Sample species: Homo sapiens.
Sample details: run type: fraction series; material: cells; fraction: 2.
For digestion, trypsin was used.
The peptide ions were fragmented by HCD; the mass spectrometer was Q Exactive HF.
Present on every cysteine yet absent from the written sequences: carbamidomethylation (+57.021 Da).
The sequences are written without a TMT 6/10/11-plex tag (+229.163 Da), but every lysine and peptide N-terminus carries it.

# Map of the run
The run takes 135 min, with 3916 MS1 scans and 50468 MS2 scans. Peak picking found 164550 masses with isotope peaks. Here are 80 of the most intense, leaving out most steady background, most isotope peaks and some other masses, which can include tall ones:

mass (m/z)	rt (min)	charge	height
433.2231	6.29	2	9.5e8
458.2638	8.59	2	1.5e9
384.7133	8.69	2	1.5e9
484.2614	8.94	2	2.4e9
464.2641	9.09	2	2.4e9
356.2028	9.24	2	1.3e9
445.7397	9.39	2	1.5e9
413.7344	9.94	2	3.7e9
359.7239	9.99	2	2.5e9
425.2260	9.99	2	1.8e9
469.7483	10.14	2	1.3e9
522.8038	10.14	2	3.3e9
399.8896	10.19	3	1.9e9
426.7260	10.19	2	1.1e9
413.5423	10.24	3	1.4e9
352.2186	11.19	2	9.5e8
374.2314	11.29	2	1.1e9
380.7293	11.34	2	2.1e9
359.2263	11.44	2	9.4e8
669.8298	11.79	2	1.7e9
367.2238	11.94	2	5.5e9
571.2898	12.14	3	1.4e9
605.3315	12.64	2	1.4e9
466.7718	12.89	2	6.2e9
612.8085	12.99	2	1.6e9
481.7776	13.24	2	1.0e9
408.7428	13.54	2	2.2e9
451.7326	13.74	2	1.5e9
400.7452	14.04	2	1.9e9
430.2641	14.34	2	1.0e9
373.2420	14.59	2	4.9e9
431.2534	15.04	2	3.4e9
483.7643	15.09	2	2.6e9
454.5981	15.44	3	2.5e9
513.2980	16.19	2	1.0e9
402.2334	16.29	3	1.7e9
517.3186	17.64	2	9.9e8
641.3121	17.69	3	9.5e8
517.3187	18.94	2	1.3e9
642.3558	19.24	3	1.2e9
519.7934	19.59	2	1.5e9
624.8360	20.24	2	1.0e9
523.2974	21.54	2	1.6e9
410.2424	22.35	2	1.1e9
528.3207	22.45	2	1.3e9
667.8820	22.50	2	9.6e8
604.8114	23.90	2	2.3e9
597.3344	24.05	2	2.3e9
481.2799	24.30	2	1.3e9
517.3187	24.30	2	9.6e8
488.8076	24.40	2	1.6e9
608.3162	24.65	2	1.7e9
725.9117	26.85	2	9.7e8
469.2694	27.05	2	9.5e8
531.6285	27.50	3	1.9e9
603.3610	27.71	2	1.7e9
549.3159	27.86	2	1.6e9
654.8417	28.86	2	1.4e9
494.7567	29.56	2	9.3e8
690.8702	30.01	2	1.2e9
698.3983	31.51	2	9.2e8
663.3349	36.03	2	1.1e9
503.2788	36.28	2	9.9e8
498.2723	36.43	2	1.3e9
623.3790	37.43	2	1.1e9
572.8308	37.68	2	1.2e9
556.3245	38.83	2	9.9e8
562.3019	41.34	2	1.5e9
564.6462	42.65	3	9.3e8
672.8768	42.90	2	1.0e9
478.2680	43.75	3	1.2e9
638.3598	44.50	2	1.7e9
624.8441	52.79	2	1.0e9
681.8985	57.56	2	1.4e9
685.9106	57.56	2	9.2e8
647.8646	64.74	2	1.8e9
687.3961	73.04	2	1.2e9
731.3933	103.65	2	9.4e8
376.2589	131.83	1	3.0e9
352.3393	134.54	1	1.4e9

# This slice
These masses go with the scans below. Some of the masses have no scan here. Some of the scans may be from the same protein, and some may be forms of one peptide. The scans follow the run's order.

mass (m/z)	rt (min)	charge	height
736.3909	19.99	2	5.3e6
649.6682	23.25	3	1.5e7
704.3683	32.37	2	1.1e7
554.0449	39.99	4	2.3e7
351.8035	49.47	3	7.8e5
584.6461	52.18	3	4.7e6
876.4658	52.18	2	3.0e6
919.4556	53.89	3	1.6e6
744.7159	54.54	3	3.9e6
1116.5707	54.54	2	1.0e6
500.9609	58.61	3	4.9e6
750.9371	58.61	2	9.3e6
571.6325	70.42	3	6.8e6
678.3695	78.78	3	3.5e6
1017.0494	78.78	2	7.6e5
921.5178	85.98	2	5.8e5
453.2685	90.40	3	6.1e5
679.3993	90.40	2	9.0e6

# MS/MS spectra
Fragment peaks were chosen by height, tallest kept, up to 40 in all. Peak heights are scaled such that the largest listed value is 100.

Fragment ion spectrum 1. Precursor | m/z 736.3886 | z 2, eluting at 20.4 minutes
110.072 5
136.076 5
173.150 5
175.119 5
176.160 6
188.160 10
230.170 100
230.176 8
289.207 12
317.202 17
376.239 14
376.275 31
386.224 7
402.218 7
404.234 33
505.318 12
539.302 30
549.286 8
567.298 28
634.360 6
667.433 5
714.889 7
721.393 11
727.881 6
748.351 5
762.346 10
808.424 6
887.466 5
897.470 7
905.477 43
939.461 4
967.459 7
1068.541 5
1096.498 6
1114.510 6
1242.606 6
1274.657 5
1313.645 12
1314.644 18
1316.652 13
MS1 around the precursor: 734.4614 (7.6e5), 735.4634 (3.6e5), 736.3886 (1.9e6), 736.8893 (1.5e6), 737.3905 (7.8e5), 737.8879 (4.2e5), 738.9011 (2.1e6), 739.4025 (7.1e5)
Likeliest peptide: SSYPSSEEK (0.99)
Interpreted peaks:
cleaved tag 230.17
y6 905.48
b2 404.23
y1 376.28
a3 539.30
b3 567.30
b1 317.20
a2 376.24
y2 505.32
a1 289.21
y4 721.39
b3-H2O 549.29
b2-H2O 386.22
b7 967.46
b8 1096.50
precursor-NH3 2+ 727.88
y5 808.42
y3 634.36
imm. Y 136.08
y6-H2O 887.47
y7 1068.54
a7 939.46

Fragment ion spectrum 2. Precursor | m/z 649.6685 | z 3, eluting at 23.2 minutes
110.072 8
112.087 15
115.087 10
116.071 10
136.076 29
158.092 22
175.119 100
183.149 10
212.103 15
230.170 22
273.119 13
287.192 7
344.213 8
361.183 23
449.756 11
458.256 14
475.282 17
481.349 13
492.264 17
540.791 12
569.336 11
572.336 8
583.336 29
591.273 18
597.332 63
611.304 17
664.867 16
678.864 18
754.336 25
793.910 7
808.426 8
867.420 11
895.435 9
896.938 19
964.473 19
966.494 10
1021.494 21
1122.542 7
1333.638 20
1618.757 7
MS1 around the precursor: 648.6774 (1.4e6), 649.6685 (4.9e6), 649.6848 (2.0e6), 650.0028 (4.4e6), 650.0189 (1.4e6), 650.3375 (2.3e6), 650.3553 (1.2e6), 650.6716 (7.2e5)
Likeliest peptide: GGNRPNTGPLYTEADR (0.99)
Interpreted peaks:
y1 175.12
b10 2+ 597.33
imm. Y 136.08
y6 754.34
y3 361.18
cleaved tag 230.17
y1-NH3 158.09
y9 1021.49
y12 1333.64
y8 964.47
y5 591.27
b11 2+ 678.86
b8 2+ 492.26
internal PN 212.10
imm. R-NH3 112.09
b3 458.26
y2-NH3 273.12
b9 2+ 540.79
y7 867.42
b8-NH3 966.49
b2 344.21
b6-NH3 808.43
b1 287.19
y10 1122.54
b13 2+ 793.91

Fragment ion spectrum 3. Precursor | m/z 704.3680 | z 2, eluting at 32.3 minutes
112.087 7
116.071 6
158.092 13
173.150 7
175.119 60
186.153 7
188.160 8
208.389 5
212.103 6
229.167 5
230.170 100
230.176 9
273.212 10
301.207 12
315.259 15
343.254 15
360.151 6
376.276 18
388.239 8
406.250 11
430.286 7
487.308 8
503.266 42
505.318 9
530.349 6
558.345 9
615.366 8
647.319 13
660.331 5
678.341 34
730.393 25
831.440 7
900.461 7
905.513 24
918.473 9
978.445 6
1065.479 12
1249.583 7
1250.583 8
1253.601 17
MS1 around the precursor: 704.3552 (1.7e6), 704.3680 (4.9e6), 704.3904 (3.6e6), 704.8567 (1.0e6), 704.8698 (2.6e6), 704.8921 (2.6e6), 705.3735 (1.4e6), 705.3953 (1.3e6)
Likeliest peptide: LSGAGDTSISDR (0.99)
Interpreted peaks:
cleaved tag 230.17
y1 175.12
y6 678.34
b6 730.39
a1 315.26
b1 343.25
y1-NH3 158.09
y11 1065.48
b4 558.35
b8 918.47
b5 615.37
b3 487.31
imm. R-NH3 112.09
b8-H2O 900.46
b7 831.44
b2 430.29
y3-NH3 360.15
y10 978.45
a4 530.35
y6-H2O 660.33

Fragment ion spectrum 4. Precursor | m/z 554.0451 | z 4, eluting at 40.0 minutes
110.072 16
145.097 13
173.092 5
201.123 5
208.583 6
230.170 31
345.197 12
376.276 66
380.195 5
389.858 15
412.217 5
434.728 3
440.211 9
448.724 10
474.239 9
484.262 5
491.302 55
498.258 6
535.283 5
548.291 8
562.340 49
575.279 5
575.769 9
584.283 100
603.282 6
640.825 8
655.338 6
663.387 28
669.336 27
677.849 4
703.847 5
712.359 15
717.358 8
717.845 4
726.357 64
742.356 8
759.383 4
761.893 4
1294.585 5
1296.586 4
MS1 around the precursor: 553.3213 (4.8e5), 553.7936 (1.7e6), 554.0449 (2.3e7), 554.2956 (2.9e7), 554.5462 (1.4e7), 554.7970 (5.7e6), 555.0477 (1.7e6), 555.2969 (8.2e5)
Likeliest peptide: DEERHVGDLGNVTADK (0.99)
Interpreted peaks:
b8 2+ 584.28
y1 376.28
b11 2+ 726.36
y2 491.30
y3 562.34
cleaved tag 230.17
y4 663.39
b10 2+ 669.34
imm. H 110.07
b8 3+ 389.86
internal TA-CO 145.10
b1 345.20
b5 2+ 448.72
b8-NH3 2+ 575.77
b5-NH3 2+ 440.21
b2 474.24
b11-H2O 2+ 717.36
b9 2+ 640.83
b4-NH3 742.36
b3 603.28
b6 2+ 498.26
b4 2+ 380.20
internal TA 173.09
internal VT 201.12
b11-NH3 2+ 717.85
b4 759.38

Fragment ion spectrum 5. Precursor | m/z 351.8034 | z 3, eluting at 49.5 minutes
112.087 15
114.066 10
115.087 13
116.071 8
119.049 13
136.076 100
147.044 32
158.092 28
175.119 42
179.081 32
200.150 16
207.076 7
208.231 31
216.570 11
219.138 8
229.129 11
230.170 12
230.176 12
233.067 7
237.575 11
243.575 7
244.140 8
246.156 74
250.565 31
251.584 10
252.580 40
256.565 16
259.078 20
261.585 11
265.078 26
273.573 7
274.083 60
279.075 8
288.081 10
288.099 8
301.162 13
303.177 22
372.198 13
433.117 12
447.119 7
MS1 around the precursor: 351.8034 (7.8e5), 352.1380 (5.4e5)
Likeliest peptide: unknown

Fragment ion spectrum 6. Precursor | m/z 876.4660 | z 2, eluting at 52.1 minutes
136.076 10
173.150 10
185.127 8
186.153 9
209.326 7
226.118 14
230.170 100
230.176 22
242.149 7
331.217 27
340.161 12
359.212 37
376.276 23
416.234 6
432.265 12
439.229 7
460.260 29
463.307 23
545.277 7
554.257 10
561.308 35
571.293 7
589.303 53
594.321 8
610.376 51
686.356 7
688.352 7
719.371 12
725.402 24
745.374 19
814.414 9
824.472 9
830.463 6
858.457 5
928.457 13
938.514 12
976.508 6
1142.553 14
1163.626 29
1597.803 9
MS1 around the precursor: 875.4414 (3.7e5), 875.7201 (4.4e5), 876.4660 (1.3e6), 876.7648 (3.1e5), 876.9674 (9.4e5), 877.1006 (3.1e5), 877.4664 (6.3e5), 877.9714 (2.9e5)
Likeliest peptide: ETEPQNVDFSK (0.99)
Interpreted peaks:
cleaved tag 230.17
b3 589.30
y3 610.38
b1 359.21
a3 561.31
y8 1163.63
b2 460.26
a1 331.22
y4 725.40
y2 463.31
y1 376.28
b8 1142.55
internal PQ 226.12
b6 928.46
internal PQN 340.16
y6 938.51
a2 432.27
internal PQNVD 554.26
b5 814.41
y5 824.47
b4 686.36
b3-H2O 571.29
y10-H2O 2+ 688.35
internal PQNV 439.23

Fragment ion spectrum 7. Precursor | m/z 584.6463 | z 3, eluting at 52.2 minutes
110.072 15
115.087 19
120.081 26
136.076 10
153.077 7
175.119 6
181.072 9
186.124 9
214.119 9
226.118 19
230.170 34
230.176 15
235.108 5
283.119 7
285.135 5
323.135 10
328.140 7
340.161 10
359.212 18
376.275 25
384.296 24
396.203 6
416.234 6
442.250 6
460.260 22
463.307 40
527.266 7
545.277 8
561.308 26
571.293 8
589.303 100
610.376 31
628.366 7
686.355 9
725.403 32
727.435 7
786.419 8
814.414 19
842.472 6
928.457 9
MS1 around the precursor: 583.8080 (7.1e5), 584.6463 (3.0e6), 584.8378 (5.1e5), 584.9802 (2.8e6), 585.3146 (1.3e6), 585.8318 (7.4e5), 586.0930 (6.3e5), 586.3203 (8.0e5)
The same neutral mass as scan 6, at another charge and at about the same time. Shared peaks include that scan's b3, b4, b5, b6, y1, y2, y3 and y4.
Likeliest peptide: ETEPQNVDFSK (0.99)
Interpreted peaks:
b3 589.30
y2 463.31
cleaved tag 230.17
y4 725.40
y3 610.38
a3 561.31
imm. F 120.08
y1 376.28
b2 460.26
internal PQ 226.12
b5 814.41
b1 359.21
internal PQN 340.16
b6 928.46
internal NV 214.12
b4 686.36
internal NV-CO 186.12
a5 786.42
b3-H2O 571.29
b2-H2O 442.25
internal FS 235.11

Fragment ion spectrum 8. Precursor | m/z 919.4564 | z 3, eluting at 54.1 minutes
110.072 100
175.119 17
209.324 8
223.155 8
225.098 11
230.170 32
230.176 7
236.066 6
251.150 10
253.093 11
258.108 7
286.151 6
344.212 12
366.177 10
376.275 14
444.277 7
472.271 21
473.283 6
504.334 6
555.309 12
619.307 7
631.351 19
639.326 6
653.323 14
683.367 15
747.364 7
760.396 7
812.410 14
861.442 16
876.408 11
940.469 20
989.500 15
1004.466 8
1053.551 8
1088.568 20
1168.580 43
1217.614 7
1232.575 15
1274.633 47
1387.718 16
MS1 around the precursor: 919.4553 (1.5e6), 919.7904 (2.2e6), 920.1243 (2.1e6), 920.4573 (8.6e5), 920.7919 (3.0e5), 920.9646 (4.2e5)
Likeliest peptide: NQM(ox)QEQLDHLGEVQTESAGIQR (0.99)
Interpreted peaks:
imm. H 110.07
y12 1274.63
b8-CH4SO 1168.58
cleaved tag 230.17
b2 472.27
y10 1088.57
b6-CH4SO 940.47
y6 631.35
y1 175.12
y13 1387.72
y8 861.44
b4-CH4SO 683.37
b8 1232.58
y9 989.50
b5-CH4SO 812.41
b1 344.21
b3-CH4SO 555.31
internal DH-CO 225.10
internal DH 253.09
b5 876.41
internal HL 251.15
internal LDH 366.18
b7-CH4SO 1053.55
internal HL-CO 223.16
b6 1004.47
y7 760.40
b3 619.31
internal QE 258.11
a2 444.28
b4 747.36
y11 1217.61
y2-NH3 286.15
y4 473.28

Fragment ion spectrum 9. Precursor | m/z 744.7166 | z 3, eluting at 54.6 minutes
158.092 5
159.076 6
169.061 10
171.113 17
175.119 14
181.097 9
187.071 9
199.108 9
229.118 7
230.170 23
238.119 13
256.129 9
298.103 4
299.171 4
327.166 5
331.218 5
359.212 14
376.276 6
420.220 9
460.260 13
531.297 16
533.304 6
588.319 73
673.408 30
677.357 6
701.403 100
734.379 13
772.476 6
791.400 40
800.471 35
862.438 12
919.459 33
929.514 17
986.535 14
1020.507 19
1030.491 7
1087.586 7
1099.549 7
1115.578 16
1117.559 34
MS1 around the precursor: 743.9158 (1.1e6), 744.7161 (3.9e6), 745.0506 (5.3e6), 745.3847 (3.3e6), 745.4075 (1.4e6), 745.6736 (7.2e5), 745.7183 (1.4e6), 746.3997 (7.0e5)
Likeliest peptide: ETAGLVEGEPTGAGGGSLSASR (0.99)
Interpreted peaks:
b5 701.40
b4 588.32
y9 791.40
b6 800.47
y13 1117.56
y11 919.46
a5 673.41
cleaved tag 230.17
y12 1020.51
b7 929.51
internal GL 171.11
b9 1115.58
b3 531.30
y1 175.12
b1 359.21
b8 986.54
internal PTG-H2O 238.12
b2 460.26
y8 734.38
y10 862.44
internal EG-H2O 169.06
internal EG 187.07
internal PT-H2O 181.10
internal PTG 256.13
y4 420.22
internal PT 199.11
y13-H2O 1099.55
internal VE 229.12
a9 1087.59
y7 677.36
a6 772.48
internal TG 159.08
y5 533.30
a1 331.22
y1-NH3 158.09
internal PTGA 327.17

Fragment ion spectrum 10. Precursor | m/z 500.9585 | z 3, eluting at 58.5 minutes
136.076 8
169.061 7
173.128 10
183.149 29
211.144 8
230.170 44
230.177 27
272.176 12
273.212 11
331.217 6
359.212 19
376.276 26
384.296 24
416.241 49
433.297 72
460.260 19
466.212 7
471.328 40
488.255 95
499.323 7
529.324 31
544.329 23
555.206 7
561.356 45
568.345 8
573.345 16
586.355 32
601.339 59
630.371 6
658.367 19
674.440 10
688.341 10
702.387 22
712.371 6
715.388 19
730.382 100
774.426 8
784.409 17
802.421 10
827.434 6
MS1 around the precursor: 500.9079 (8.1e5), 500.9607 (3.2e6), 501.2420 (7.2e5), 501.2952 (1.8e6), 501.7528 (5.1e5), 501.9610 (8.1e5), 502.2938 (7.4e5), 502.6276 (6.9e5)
Likeliest peptide: EEIEPLQGK (0.90)
Interpreted peaks:
b4 730.38
b2 488.26
y2 433.30
b3 601.34
y3 561.36
cleaved tag 230.17
internal PL-CO 183.15
y1 376.28
y3-NH3 544.33
a4 702.39
b1 359.21
a2 460.26
a3 573.35
y4 674.44
internal PL 211.14
b4-H2O 712.37
a1 331.22
b5 827.43

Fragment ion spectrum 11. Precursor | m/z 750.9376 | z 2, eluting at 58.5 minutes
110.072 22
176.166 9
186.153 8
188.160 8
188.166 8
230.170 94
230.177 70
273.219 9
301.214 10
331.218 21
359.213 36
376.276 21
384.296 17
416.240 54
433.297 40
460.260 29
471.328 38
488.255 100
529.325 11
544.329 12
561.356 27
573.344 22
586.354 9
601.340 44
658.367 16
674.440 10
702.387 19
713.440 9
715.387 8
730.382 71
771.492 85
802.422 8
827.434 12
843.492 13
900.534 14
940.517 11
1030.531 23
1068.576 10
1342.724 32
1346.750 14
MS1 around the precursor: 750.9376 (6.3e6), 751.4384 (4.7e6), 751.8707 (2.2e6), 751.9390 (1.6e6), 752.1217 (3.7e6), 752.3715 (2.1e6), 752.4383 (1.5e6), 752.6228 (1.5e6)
The same neutral mass as scan 10, in a different charge state and at about the same time. The peaks in common include scan 10's b2, b3, b4, b5, y1, y2, y3 and y4.
Likeliest peptide: EEIEPLQGK (0.99)
Interpreted peaks:
b2 488.26
cleaved tag 230.17
y5 771.49
b4 730.38
b3 601.34
y2 433.30
b1 359.21
a2 460.26
y3 561.36
a3 573.34
y1 376.28
a1 331.22
a4 702.39
y6 900.53
b5 827.43
y3-NH3 544.33
b6 940.52
b7 1068.58
y4 674.44

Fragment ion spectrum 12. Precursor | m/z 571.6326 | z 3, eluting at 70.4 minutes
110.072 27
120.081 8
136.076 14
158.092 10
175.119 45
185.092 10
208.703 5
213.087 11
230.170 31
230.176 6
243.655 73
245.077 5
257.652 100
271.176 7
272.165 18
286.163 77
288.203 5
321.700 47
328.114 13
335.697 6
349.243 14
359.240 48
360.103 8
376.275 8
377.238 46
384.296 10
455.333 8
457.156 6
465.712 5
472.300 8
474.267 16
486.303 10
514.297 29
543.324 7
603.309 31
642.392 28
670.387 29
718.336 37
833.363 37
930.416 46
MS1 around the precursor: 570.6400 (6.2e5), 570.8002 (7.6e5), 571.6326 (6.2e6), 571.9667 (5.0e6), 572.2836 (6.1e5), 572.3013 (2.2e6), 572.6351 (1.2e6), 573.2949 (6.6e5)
Likeliest peptide: FHGVLPDDEDALR (0.99)
Interpreted peaks:
b2 2+ 257.65
b3 2+ 286.16
y3 359.24
b1 377.24
y8 930.42
y1 175.12
y6 718.34
y7 833.36
cleaved tag 230.17
y5 603.31
b2 514.30
b4 670.39
a4 642.39
imm. H 110.07
y4 474.27
a1 349.24
internal PDD 328.11
internal PD 213.09
internal PD-CO 185.09
a2 486.30
y1-NH3 158.09
internal DDE 360.10
imm. F 120.08
a3 543.32
y2-NH3 271.18
internal PDDE 457.16
b4 2+ 335.70
internal DE 245.08
y2 288.20
y8 2+ 465.71

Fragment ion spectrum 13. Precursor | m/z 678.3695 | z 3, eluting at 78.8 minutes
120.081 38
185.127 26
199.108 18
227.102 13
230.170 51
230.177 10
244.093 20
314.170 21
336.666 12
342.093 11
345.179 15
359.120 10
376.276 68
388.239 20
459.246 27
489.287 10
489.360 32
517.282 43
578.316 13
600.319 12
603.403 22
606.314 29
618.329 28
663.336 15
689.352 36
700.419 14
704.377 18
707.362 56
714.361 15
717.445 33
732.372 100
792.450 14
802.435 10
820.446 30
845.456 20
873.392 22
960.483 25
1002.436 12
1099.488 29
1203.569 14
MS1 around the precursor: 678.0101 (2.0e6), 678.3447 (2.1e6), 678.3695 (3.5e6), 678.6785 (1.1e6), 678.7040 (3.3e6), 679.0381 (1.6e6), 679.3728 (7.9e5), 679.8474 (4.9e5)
Likeliest peptide: SAETNIDQDINNLK (0.99)
Interpreted peaks:
b5 732.37
y1 376.28
cleaved tag 230.17
b3 517.28
y4 717.45
y2 489.36
b4 618.33
b7 960.48
y3 603.40
b2 388.24
b6 845.46
internal DQ 244.09
a5 704.38
b5-H2O 714.36
b9 1203.57
y4-NH3 700.42
b4-H2O 600.32
internal DQD 359.12
a3 489.29

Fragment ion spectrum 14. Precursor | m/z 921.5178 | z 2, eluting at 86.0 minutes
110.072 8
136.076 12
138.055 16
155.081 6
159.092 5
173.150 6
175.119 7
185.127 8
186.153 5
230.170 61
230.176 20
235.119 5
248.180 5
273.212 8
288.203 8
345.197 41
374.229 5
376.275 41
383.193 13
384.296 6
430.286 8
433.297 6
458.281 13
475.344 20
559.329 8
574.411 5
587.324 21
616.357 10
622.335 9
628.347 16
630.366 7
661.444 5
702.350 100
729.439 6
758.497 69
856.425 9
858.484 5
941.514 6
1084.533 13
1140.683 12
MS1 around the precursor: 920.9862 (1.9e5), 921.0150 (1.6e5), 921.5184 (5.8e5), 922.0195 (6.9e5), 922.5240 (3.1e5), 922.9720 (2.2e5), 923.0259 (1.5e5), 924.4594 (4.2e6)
Likeliest peptide: DLEDPGIDPSVVK (0.99)
Interpreted peaks:
b4 702.35
y5 758.50
cleaved tag 230.17
y1 376.28
b1 345.20
b3 587.32
y2 475.34
b2 458.28
internal DPGI 383.19
b8 1084.53
y9 1140.68
b6 856.43
a3 559.33
a2 430.29
internal PG 155.08
y3 574.41
y4 661.44

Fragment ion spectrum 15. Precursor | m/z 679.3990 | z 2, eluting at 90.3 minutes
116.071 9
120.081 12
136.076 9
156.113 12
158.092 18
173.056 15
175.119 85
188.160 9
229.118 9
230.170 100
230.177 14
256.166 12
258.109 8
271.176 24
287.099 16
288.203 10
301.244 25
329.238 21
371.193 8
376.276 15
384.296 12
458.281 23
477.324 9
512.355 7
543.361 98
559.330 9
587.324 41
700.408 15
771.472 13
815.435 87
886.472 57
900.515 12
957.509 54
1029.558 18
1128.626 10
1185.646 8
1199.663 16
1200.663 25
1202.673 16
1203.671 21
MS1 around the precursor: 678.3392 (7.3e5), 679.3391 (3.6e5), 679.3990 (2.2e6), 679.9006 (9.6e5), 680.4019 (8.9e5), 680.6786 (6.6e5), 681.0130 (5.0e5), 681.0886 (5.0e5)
Likeliest peptide: VEEIDAAILR (0.99)
Interpreted peaks:
cleaved tag 230.17
y5 543.36
b5 815.44
y1 175.12
b6 886.47
b7 957.51
b3 587.32
a1 301.24
y2-NH3 271.18
b2 458.28
b1 329.24
y9 1029.56
y1-NH3 158.09
b4 700.41
y7 771.47
y8 900.52
internal AAI 256.17
y2 288.20
a3 559.33
internal ID 229.12
internal DAA 258.11
internal IDAA 371.19

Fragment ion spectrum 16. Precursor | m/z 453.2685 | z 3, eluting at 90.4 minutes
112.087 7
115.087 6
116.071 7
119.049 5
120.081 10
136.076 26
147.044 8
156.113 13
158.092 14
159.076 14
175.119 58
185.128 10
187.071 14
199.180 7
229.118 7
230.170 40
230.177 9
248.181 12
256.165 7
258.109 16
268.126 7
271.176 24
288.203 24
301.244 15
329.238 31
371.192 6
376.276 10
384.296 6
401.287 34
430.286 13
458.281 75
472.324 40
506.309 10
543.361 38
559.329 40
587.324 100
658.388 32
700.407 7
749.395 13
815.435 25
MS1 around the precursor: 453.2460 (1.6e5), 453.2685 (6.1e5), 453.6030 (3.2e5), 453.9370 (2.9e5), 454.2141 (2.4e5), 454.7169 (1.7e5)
The same neutral mass as scan 15, at another charge and at about the same time. Shared peaks include scan 15's b1, b2, b3, b4, b5, y1, y2 and y5.
Likeliest peptide: VEEIDAAILR (0.99)
Interpreted peaks:
b3 587.32
b2 458.28
y1 175.12
a3 559.33
y4 472.32
cleaved tag 230.17
y5 543.36
y3 401.29
y6 658.39
b1 329.24
b5 815.44
y2-NH3 271.18
y2 288.20
internal DAA 258.11
a1 301.24
y1-NH3 158.09
internal DA-CO 159.08
internal DA 187.07
a2 430.29
internal AI 185.13
imm. R-NH3 112.09
internal ID 229.12
internal AAI 256.17
b4 700.41
internal IDAA 371.19

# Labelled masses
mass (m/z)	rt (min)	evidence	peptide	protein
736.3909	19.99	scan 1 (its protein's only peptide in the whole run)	SSYPSSEEK	FGD6 (rests on one peptide)
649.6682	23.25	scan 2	GGNRPNTGPLYTEADR	PLEKHA5
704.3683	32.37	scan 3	LSGAGDTSISDR	CCDC9
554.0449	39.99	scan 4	DEERHVGDLGNVTADK	SOD1
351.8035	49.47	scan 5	unknown	-
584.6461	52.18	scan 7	ETEPQNVDFSK	PLEKHA5
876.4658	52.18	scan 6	ETEPQNVDFSK	PLEKHA5
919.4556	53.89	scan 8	NQM(ox)QEQLDHLGEVQTESAGIQR	PLEKHA5
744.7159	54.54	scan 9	ETAGLVEGEPTGAGGGSLSASR	GIPC2
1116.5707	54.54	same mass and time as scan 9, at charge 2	ETAGLVEGEPTGAGGGSLSASR	GIPC2
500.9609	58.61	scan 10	EEIEPLQGK	DST
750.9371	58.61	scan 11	EEIEPLQGK	DST
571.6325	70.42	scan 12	FHGVLPDDEDALR	DST
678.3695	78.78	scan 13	SAETNIDQDINNLK	DST
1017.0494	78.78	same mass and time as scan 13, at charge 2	SAETNIDQDINNLK	DST
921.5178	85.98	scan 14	DLEDPGIDPSVVK	DST
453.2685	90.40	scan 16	VEEIDAAILR	DST
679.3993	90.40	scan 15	VEEIDAAILR	DST

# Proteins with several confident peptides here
- Scans 2, 6, 7 and 8: 3 peptides of Pleckstrin homology domain-containing family A member 5 (PLEKHA5, Q9HAU0). These scans cover residues 388-403, 734-755 and 984-994 of its 1116 residues.
- Scans 10, 11, 12, 13, 14, 15 and 16: 5 peptides of Dystonin (DST, Q03001). These scans cover residues 5330-5338, 5820-5829, 6183-6195, 6560-6573 and 6947-6959 of its 7570 residues.